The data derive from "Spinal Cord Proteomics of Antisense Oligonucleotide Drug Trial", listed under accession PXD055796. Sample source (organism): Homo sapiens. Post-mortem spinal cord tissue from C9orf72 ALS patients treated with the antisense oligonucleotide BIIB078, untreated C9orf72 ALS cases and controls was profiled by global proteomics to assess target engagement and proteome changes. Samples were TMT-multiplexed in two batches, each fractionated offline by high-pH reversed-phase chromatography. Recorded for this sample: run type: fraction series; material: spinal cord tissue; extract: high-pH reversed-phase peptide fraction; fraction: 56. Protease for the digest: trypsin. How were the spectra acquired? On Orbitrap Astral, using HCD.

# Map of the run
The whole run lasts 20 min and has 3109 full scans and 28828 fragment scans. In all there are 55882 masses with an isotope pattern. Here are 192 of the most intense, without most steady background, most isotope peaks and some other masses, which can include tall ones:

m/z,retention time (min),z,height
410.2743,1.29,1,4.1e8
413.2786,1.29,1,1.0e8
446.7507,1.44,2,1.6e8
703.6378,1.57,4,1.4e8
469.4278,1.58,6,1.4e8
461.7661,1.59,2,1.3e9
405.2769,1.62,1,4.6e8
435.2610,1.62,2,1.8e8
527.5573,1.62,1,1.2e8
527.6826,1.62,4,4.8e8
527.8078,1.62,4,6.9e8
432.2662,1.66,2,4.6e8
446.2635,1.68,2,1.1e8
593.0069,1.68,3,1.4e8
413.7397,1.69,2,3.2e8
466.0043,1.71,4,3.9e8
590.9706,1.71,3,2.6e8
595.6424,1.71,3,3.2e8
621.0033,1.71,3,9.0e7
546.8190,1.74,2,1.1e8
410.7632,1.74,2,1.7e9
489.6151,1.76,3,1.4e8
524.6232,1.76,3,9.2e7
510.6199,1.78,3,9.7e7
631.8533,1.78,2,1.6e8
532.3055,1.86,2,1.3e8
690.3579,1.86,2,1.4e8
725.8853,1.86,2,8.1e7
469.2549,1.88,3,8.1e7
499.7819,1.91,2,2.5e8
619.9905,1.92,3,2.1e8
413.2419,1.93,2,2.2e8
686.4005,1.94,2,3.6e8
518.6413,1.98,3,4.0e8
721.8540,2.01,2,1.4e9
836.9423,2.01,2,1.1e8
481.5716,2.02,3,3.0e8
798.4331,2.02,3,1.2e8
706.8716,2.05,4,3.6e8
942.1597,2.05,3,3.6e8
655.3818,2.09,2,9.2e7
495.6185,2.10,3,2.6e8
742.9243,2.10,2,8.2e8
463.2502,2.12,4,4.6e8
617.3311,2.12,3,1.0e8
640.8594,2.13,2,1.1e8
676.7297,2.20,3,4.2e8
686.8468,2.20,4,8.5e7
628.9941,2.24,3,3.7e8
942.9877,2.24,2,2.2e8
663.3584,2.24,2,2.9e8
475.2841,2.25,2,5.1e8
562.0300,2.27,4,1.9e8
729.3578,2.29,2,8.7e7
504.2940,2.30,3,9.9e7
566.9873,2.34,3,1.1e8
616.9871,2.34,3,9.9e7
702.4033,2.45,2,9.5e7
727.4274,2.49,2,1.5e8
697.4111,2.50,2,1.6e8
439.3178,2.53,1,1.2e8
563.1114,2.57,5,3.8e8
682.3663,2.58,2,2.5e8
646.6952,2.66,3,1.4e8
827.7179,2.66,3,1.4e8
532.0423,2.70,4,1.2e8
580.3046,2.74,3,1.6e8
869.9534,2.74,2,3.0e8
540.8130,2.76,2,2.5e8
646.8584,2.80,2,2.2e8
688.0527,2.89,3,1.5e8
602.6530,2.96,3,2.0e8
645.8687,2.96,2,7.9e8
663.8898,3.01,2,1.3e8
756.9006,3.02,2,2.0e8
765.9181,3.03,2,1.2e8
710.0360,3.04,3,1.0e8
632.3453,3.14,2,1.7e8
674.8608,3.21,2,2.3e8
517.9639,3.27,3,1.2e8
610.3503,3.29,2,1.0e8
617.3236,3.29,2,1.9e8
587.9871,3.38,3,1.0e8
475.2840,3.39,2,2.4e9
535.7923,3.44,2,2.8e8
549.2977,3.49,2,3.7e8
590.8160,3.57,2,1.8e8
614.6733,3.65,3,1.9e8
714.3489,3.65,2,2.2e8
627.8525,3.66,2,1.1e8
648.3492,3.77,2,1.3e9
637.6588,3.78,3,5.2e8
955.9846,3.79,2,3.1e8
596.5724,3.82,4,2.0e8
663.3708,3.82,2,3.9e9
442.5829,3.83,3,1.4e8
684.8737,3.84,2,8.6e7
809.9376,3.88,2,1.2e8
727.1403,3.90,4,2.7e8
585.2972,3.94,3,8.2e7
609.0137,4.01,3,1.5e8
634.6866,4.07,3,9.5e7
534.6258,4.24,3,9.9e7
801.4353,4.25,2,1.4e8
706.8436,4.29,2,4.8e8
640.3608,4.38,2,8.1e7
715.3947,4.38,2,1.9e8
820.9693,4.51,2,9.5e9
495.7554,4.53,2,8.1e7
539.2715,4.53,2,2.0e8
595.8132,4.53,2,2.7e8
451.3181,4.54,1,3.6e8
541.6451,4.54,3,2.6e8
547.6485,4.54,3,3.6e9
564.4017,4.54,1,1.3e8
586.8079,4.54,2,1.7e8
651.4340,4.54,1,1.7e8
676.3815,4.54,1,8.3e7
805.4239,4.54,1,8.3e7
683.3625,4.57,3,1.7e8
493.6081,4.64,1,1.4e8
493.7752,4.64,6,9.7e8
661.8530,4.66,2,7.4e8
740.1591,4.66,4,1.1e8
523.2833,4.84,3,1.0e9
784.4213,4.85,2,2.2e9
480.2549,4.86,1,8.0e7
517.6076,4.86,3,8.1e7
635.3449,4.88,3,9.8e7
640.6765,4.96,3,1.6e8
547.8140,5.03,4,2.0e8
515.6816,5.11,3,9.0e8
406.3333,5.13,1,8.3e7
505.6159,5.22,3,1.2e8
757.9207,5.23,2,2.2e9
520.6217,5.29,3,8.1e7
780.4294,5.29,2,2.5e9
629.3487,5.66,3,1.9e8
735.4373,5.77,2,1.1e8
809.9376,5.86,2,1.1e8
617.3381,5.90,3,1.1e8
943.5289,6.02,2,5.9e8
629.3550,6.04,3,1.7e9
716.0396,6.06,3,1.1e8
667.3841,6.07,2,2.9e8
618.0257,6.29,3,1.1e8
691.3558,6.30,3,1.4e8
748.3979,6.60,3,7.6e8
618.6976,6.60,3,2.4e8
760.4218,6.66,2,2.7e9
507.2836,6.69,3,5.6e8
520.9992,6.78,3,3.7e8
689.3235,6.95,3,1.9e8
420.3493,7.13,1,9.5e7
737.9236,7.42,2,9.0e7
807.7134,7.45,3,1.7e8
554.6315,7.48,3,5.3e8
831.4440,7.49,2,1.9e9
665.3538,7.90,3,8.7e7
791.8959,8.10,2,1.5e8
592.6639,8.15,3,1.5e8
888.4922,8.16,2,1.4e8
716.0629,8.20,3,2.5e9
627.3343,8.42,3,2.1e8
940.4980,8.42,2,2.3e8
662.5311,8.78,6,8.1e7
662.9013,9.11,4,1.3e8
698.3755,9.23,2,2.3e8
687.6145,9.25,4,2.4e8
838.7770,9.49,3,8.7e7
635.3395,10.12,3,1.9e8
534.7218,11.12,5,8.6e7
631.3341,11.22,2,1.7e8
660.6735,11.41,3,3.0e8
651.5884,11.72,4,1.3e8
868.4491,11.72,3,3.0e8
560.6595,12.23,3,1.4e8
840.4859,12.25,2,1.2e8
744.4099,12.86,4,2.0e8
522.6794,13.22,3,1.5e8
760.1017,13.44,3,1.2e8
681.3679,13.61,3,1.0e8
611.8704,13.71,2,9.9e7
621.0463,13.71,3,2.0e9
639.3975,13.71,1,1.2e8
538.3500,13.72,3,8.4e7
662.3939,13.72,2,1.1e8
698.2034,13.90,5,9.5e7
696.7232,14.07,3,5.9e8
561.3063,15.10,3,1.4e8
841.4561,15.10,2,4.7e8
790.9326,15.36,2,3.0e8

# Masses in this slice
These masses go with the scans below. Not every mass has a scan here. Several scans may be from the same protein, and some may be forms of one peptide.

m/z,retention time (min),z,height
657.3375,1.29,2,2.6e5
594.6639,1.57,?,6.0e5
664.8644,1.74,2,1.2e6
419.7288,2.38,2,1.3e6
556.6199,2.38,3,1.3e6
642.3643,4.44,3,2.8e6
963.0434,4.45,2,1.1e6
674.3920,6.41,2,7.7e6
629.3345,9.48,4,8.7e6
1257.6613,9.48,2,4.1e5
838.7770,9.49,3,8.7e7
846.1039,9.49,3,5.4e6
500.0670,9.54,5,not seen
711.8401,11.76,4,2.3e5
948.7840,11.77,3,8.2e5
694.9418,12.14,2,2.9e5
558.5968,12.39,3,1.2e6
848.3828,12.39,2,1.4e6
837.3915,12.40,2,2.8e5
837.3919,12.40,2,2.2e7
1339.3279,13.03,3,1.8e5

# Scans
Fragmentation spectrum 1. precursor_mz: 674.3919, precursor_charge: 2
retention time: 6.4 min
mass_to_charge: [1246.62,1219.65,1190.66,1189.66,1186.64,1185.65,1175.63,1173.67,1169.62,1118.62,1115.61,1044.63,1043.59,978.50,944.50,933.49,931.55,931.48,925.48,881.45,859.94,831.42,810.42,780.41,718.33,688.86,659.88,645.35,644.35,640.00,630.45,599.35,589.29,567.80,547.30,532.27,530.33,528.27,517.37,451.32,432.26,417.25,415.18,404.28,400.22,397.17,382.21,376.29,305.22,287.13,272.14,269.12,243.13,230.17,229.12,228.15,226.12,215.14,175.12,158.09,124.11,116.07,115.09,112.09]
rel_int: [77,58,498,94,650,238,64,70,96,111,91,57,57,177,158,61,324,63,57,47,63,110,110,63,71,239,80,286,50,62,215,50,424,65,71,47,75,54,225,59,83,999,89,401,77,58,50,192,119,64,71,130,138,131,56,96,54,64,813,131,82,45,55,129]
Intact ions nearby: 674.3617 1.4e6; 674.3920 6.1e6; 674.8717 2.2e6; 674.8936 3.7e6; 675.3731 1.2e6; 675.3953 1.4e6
Marked peaks:
imm R-NH3	112.09
y1-NH3	158.09
y1	175.12
int. IE-CO	215.14
int. DL	229.12
int. IE	243.13
y2-NH3	287.13
whole tag	305.22
a1	376.29
y3-NH3	400.22
b1	404.28
int. IEGD	415.18
y3	417.25
b2	517.37
y4	532.27
y5	589.29
b3	630.45
y6	718.33
y7	831.42
b6	931.55
y8	944.50
b7	1044.63
b8	1173.67
First choice: [TMTpro]-VIIEGDLER (secure)

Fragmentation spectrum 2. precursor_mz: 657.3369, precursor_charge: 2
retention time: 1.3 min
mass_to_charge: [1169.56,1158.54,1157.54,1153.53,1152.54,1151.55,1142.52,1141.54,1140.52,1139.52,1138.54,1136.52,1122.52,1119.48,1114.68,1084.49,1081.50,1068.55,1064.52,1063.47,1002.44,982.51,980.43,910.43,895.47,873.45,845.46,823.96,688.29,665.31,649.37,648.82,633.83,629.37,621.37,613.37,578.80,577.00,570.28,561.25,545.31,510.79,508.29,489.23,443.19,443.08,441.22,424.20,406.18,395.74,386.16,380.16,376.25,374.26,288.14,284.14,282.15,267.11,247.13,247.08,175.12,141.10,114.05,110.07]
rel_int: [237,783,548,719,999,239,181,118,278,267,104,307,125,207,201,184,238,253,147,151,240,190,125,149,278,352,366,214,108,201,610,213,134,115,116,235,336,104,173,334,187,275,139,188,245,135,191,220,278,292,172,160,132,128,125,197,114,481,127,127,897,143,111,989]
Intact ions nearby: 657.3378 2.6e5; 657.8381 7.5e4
Marked peaks: nothing assigned
First choice: no confident match

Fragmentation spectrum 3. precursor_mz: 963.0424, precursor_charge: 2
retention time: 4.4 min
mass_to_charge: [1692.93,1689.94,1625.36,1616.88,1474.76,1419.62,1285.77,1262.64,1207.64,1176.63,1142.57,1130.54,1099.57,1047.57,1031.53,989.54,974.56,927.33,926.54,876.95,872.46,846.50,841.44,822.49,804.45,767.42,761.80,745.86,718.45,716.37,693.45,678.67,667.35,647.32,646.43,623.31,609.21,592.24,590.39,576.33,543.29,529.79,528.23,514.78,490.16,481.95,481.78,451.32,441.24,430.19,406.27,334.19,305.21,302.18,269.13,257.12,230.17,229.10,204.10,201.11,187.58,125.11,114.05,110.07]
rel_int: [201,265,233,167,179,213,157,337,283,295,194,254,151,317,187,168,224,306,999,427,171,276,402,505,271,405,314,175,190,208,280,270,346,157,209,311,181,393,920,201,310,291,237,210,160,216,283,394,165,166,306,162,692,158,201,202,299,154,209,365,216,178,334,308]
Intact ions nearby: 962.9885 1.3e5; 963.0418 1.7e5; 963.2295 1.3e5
Marked peaks:
whole tag	305.21
b1	406.27
y1	451.32
b3	590.39
y3	693.45
b4	718.45
y4	822.49
b5	846.50
b6	974.56
y7	1207.64
b10	1474.76
First choice: [TMTpro]-TALQQQEEEIK[TMTpro] (secure)

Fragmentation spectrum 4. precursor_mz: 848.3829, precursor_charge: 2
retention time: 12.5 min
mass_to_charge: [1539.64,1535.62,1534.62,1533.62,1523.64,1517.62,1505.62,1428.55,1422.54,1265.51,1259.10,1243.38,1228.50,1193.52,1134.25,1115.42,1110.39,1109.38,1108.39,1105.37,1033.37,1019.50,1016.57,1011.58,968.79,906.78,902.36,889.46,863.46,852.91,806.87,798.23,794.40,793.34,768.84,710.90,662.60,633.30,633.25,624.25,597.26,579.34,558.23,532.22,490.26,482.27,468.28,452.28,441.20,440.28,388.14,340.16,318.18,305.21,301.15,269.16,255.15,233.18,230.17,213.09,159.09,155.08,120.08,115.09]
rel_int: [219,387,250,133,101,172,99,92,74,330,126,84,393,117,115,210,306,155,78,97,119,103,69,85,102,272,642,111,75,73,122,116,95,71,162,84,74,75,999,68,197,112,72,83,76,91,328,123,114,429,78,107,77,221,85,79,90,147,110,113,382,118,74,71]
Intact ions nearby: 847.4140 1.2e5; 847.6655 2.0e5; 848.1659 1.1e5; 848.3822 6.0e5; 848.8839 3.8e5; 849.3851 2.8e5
Marked peaks:
imm W	159.09
whole tag	305.21
y2	318.18
a1	440.28
b1	468.28
b5	794.40
y7	902.36
y11	1228.50
b9	1265.51
First choice: [TMTpro]-YPGGDC[Carbamidomethyl]SSDIWI and a sodium ion in place of a proton (+21.982 Da), position not fixed by the fragments (outside chance)

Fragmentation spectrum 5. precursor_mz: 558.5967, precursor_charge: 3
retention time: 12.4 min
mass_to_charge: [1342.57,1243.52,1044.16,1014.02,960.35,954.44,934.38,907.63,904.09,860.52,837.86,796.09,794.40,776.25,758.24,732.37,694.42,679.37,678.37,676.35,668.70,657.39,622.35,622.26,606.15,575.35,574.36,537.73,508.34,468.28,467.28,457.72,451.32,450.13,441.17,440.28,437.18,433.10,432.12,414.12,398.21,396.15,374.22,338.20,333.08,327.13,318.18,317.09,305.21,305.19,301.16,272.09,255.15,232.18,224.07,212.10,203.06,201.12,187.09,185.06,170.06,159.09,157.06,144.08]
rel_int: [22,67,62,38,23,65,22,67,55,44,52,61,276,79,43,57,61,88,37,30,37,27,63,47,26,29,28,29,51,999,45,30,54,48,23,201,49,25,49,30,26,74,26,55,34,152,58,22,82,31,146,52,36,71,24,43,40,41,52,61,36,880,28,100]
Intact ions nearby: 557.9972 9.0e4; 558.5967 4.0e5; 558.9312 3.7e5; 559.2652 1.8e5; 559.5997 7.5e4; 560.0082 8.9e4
Marked peaks:
imm W	159.09
int. SD-H2O	185.06
int. SD	203.06
int. PGG	212.10
whole tag	305.21
y2	318.18
int. PGGD	327.13
int. GDC[Carbamidomethyl]	333.08
a1	440.28
int. DC[Carbamidomethyl]SS	450.13
b1	468.28
b3	622.35
b4	679.37
b5	794.40
b6	954.44
b9	1243.52
First choice: [TMTpro]-YPGGDC[Carbamidomethyl]SSDIWI (secure)

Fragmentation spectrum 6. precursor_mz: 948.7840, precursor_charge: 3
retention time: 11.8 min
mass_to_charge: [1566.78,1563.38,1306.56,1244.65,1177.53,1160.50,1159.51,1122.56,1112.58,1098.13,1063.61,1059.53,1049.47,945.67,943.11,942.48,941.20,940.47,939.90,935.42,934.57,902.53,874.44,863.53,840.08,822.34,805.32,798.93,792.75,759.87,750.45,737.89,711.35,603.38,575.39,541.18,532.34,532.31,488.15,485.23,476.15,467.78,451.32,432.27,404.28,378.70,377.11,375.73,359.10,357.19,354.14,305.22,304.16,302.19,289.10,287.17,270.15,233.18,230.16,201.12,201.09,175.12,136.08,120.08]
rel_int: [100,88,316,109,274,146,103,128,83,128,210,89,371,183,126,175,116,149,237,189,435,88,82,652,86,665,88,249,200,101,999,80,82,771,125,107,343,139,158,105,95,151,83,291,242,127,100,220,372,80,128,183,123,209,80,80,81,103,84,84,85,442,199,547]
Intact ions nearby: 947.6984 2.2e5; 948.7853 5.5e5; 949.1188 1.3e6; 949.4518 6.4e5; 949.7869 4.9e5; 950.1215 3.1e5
Marked peaks:
imm F	120.08
y1	175.12
int. AE	201.09
int. TV	201.12
y2	304.16
whole tag	305.22
int. C[Carbamidomethyl]DT-H2O	359.10
int. C[Carbamidomethyl]DT	377.11
b1	404.28
int. EQNI	485.23
b2	532.34
a3	575.39
b3	603.38
b4	750.45
y6-NH3	805.32
y6	822.34
b5	863.53
b6	934.57
y7	935.42
parent-NH3³⁺	943.11
y8	1049.47
b7	1063.61
y9-H2O	1159.51
y9-NH3	1160.50
y9	1177.53
y10	1306.56
First choice: [TMTpro]-VQAFLAEC[Carbamidomethyl]DTVEQNIC[Carbamidomethyl]QETER (secure)

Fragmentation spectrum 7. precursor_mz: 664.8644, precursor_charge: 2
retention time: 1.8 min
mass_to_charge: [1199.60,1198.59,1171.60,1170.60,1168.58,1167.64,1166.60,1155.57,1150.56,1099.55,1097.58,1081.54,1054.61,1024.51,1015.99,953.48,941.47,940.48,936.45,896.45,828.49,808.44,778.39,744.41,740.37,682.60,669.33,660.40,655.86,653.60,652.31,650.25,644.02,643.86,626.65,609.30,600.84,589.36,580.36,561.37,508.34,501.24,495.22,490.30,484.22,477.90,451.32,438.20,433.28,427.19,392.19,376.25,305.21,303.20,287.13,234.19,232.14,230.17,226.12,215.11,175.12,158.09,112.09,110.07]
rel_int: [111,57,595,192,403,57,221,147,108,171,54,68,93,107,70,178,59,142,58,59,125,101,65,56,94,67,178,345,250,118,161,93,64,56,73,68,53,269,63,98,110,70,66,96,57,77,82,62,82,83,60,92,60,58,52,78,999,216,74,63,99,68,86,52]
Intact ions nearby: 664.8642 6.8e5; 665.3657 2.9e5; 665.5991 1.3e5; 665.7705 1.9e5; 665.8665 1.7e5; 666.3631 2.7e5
Marked peaks:
imm R-NH3	112.09
y1-NH3	158.09
y1	175.12
y2-NH3	215.11
int. PAG	226.12
y2	232.14
whole tag	305.21
b1	376.25
y4-NH3	427.19
int. PAGPD	438.20
y5-NH3	484.22
b3	490.30
int. PAGPDG	495.22
y5	501.24
a4	561.37
b4	589.36
y7-NH3	652.31
parent-H2O²⁺	655.86
b5	660.40
y7	669.33
y8	740.37
b7	828.49
y10	896.45
y11-NH3	936.45
y11	953.48
b10	1097.58
First choice: [TMTpro]-AGGVAPAGPDGR (secure)

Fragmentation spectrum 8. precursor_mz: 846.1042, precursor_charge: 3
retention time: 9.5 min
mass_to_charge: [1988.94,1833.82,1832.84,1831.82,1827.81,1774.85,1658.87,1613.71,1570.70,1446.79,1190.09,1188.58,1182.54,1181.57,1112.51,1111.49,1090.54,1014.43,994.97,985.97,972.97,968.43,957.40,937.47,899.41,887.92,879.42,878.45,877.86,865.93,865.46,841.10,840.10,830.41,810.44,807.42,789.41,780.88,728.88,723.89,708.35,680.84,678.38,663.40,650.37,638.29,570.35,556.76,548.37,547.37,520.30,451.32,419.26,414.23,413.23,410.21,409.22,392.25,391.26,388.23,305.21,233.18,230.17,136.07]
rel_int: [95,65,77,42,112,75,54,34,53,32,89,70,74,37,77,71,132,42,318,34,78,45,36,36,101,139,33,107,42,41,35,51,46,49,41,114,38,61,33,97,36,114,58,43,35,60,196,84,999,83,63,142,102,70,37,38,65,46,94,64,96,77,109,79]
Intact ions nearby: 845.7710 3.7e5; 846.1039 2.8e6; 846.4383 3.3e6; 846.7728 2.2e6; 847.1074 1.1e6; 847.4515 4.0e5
Marked peaks: nothing assigned
First choice: no peptide assigned

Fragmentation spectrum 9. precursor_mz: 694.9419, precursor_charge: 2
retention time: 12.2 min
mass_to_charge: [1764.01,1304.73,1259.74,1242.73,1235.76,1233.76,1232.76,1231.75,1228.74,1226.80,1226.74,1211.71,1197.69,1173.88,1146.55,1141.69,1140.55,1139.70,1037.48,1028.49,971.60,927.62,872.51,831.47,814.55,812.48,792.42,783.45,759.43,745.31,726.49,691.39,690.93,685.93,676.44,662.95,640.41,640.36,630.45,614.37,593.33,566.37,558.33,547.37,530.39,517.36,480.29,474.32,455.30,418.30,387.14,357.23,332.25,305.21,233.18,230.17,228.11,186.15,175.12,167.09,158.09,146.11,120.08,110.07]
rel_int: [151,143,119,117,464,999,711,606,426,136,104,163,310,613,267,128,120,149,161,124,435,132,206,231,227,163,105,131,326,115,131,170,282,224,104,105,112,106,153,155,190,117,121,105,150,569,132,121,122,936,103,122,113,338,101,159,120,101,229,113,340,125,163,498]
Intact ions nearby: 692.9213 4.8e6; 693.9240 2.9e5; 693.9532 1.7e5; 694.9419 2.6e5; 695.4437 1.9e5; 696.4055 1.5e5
Marked peaks:
y1-NH3	158.09
y1	175.12
whole tag	305.21
b1	418.30
b2	517.36
y5-NH3	558.33
b3	630.45
parent-H2O²⁺	685.93
y7	759.43
b5	814.55
y8	872.51
b6	927.62
y9	971.60
First choice: [TMTpro]-LVLPSLISSR (secure)

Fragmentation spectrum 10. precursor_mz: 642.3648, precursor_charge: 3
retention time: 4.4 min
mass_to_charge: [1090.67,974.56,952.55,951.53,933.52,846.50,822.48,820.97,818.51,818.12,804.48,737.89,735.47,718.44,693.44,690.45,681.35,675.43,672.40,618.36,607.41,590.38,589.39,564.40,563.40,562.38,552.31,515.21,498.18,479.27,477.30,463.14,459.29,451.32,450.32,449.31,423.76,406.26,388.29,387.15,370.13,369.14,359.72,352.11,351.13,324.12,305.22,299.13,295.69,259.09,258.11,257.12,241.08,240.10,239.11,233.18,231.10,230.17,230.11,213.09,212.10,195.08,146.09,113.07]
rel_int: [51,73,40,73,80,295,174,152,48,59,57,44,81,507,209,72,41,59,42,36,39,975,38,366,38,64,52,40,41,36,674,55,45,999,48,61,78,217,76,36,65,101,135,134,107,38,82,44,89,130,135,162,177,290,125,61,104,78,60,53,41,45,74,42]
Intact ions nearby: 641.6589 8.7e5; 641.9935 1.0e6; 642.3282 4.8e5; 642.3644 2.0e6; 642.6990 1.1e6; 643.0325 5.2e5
The same neutral mass as scan 3, at another charge and at about the same time. Shared peaks include that scan's b1, b3, b4, b5, b6, y1, y3 and y4.
Marked peaks:
int. QE-CO	230.11
int. EE-CO	231.10
int. QE-H2O	240.10
int. EE-H2O	241.08
int. QQ	257.12
int. QE	258.11
int. EE	259.09
whole tag	305.22
int. QEE-H2O	369.14
int. QEE	387.15
b1	406.26
a2	449.31
y1	451.32
b2-H2O	459.29
b2	477.30
int. QQEE	515.21
a3	562.38
y2	564.40
b3	590.38
y3-H2O	675.43
y3	693.44
b4	718.44
y4-H2O	804.48
a5	818.51
y4	822.48
b5	846.50
y5-H2O	933.52
y5	951.53
b6	974.56
First choice: [TMTpro]-TALQQQEEEIK[TMTpro] (secure)

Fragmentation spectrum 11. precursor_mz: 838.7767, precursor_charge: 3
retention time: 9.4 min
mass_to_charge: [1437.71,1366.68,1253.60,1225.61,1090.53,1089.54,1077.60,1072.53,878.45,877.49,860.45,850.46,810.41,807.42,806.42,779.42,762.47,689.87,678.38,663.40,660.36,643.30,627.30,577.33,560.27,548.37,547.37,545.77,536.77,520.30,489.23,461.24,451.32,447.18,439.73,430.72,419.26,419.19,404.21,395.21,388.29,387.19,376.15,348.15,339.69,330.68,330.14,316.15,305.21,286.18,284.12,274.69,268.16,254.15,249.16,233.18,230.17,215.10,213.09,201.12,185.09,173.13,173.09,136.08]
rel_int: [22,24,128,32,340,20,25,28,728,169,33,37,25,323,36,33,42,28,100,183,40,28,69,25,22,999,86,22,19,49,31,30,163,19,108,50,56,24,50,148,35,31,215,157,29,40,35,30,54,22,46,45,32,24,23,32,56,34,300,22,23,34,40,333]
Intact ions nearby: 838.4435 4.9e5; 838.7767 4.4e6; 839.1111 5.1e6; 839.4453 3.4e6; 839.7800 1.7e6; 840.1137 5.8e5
Marked peaks:
imm Y	136.08
int. AT	173.09
int. TV-CO	173.13
int. PD-CO	185.09
int. TV	201.12
int. PD	213.09
int. VD	215.10
int. LAT-H2O	268.16
y2²⁺	274.69
int. APD	284.12
int. LAT	286.18
whole tag	305.21
int. TVD	316.15
int. PDY	376.15
int. ATVD	387.19
b1	419.26
int. APDY	447.18
y1	451.32
int. PDYL	489.23
b2	520.30
y2	548.37
int. PDYLA	560.27
b3	577.33
b4-H2O	660.36
y3	663.40
b4	678.38
y4	762.47
a5	779.42
b5	807.42
a6	850.46
b6-H2O	860.45
y5	877.49
b6	878.45
b8-H2O	1072.53
y7	1077.60
b8	1090.53
b9	1253.60
b10	1366.68
b11	1437.71
First choice: [TMTpro]-NTGTEAPDYLATVDVDPK[TMTpro] (secure)

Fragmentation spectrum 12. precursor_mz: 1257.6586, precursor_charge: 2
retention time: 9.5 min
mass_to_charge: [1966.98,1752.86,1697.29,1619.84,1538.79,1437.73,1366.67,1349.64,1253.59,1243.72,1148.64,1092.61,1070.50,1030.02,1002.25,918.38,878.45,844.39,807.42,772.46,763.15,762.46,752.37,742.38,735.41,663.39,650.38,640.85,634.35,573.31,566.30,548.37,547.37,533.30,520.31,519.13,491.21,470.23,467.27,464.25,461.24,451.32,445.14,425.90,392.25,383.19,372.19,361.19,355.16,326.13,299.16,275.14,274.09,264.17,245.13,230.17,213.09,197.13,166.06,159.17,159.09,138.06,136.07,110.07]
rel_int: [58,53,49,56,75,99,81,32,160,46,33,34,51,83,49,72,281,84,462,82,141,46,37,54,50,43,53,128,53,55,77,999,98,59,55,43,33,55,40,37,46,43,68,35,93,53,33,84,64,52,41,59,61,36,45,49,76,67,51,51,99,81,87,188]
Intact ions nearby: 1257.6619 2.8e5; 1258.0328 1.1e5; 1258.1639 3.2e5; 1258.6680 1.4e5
Same neutral mass as scan 11, at another charge and at about the same time. The peaks in common include scan 11's b6, b9, b10, b11, y1, y2, y3 and y4.
Marked peaks:
imm Y	136.07
int. PD	213.09
y1	451.32
b2	520.31
y2	548.37
y3	663.39
y4	762.46
b5	807.42
b6	878.45
y8	1148.64
y9-H2O	1243.72
b9	1253.59
b10-NH3	1349.64
b10	1366.67
b11	1437.73
b12	1538.79
b13-H2O	1619.84
b14	1752.86
b16	1966.98
First choice: [TMTpro]-NTGTEAPDYLATVDVDPK[TMTpro] (secure)

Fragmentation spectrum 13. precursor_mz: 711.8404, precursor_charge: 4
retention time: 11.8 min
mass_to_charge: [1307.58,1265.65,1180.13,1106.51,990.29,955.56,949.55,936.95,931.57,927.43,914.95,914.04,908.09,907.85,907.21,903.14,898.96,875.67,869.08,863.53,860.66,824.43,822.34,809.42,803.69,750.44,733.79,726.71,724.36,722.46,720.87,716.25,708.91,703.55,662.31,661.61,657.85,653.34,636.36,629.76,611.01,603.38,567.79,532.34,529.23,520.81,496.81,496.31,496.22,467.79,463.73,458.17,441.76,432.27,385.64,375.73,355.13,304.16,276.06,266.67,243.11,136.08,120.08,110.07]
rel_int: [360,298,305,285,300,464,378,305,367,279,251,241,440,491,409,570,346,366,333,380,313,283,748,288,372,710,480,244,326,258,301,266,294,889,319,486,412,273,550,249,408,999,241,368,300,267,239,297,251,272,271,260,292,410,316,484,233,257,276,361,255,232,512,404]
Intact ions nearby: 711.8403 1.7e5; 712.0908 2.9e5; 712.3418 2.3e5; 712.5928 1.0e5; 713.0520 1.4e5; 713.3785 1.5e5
Same neutral mass as scan 6, at another charge and at about the same time. The peaks in common include scan 6's b2, b3, b4, b5, y2 and y6.
Marked peaks:
imm F	120.08
y2	304.16
b2	532.34
b3	603.38
y5	662.31
b4	750.44
y6	822.34
b5	863.53
First choice: [TMTpro]-VQAFLAEC[Carbamidomethyl]DTVEQNIC[Carbamidomethyl]QETER (probable)

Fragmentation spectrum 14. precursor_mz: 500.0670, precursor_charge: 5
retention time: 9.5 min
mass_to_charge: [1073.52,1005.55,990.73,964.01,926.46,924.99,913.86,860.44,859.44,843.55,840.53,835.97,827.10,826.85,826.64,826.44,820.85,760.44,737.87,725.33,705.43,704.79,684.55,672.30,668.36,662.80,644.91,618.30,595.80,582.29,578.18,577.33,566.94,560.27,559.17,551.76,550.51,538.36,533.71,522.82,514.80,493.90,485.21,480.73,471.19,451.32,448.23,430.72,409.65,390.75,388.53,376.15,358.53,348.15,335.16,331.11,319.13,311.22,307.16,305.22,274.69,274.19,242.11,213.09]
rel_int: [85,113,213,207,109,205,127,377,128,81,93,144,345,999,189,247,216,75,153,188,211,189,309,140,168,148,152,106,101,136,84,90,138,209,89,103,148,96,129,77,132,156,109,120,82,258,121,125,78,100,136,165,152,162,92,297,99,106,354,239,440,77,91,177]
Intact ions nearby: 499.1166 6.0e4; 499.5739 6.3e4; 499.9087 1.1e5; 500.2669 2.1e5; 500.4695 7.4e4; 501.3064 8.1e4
Marked peaks:
y2²⁺	274.69
y1	451.32
b3	577.33
b6	860.44
First choice: [TMTpro]-NTGT[Dehydrated]EAPDYLATVDVDPK[TMTpro] (outside chance); else [TMTpro]-NTGTE[Dehydrated]APDYLATVDVDPK[TMTpro] (outside chance)
The site of the modification is ambiguous.

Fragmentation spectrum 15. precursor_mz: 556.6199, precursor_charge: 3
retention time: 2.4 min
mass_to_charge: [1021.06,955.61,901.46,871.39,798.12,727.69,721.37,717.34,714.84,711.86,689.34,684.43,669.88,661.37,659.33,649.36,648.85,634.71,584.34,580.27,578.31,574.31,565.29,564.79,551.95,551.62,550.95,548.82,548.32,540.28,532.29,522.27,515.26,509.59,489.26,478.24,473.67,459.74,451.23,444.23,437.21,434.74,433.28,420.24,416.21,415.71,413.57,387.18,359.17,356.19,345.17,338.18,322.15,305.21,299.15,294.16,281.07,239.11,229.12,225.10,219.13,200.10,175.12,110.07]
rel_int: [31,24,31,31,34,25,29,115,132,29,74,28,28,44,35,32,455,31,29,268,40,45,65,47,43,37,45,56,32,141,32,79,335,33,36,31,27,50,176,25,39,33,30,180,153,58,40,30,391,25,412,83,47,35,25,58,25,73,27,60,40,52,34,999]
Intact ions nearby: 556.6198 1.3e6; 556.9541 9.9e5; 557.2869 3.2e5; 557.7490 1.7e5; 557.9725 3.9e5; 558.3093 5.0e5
Marked peaks:
imm H	110.07
int. AQ	200.10
y2	219.13
int. SH	225.10
int. HT	239.11
whole tag	305.21
int. PSH	322.15
y3-H2O	338.18
y3	356.19
b3²⁺	359.17
b4²⁺	415.71
b1	420.24
b5²⁺	451.23
b6²⁺	515.26
y5-H2O	522.27
y5	540.28
parent-NH3³⁺	550.95
b7²⁺	564.79
b7²⁺+i	565.29
b2	580.27
a3	689.34
b3	717.34
b5	901.46
First choice: [TMTpro]-DC[Carbamidomethyl]HLAQVPSHTV (secure)

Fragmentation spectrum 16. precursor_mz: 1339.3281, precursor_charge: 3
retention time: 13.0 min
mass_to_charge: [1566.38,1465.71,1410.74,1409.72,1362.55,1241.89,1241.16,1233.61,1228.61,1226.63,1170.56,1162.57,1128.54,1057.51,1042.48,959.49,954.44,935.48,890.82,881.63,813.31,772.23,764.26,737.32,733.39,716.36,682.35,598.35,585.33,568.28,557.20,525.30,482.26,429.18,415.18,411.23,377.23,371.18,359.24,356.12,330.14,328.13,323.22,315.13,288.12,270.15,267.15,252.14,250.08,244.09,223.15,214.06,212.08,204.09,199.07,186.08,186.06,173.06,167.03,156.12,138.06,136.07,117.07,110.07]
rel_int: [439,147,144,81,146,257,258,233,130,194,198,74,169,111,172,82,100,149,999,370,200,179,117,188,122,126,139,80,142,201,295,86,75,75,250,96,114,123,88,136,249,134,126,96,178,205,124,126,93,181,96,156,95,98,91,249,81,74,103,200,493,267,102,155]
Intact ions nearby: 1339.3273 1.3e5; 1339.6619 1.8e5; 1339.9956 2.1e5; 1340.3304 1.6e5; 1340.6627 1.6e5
Marked peaks:
imm Y	136.07
y3	359.24
y5	585.33
y6-H2O	682.35
b4	733.39
y9	1057.51
y10	1128.54
b9	1162.57
b10	1233.61
y13	1409.72
First choice: [TMTpro]-AEPMPSASSAPPASSLYSSPVNSSAPLAEDIDPELAR (uncertain)

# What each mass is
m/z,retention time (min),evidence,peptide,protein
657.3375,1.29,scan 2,unknown,-
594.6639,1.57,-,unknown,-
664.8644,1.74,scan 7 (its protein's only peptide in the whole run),[TMTpro]-AGGVAPAGPDGR,KBTBD11 (rests on one peptide)
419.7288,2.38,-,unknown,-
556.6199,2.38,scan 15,[TMTpro]-DC[Carbamidomethyl]HLAQVPSHTV,TF
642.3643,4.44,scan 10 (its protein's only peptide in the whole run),[TMTpro]-TALQQQEEEIK[TMTpro],KANK4 (rests on one peptide)
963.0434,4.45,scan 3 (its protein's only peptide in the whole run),[TMTpro]-TALQQQEEEIK[TMTpro],KANK4 (rests on one peptide)
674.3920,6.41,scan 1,[TMTpro]-VIIEGDLER,TPM3
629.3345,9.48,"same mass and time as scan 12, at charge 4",[TMTpro]-NTGTEAPDYLATVDVDPK[TMTpro],SELENBP1
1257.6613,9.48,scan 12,[TMTpro]-NTGTEAPDYLATVDVDPK[TMTpro],SELENBP1
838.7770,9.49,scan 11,[TMTpro]-NTGTEAPDYLATVDVDPK[TMTpro],SELENBP1
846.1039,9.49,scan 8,unknown,-
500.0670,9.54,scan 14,[TMTpro]-NTGT[Dehydrated]EAPDYLATVDVDPK[TMTpro] (only a guess),"SELENBP1, if the peptide is right"
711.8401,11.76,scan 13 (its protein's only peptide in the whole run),[TMTpro]-VQAFLAEC[Carbamidomethyl]DTVEQNIC[Carbamidomethyl]QETER,BAG1 (rests on one peptide)
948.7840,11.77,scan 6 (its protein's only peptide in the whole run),[TMTpro]-VQAFLAEC[Carbamidomethyl]DTVEQNIC[Carbamidomethyl]QETER,BAG1 (rests on one peptide)
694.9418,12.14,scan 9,[TMTpro]-LVLPSLISSR,SELENBP1
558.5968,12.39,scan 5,[TMTpro]-YPGGDC[Carbamidomethyl]SSDIWI,SELENBP1
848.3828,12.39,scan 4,[TMTpro]-YPGGDC[Carbamidomethyl]SSDIWI with a sodium ion in place of a proton (+21.982 Da); the site is not settled (only a guess),"SELENBP1, if the peptide is right"
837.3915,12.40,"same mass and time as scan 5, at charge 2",[TMTpro]-YPGGDC[Carbamidomethyl]SSDIWI,SELENBP1
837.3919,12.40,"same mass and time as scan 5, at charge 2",[TMTpro]-YPGGDC[Carbamidomethyl]SSDIWI,SELENBP1
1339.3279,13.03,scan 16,[TMTpro]-AEPMPSASSAPPASSLYSSPVNSSAPLAEDIDPELAR (uncertain),"HGS, if the peptide is right"

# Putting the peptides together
- Scans 5, 9, 11 and 12: 3 peptides of Methanethiol oxidase (SELENBP1, Q13228). These scans cover residues 35-52, 94-103 and 461-472 of its 472 residues. Scans 4 and 14 may belong here too.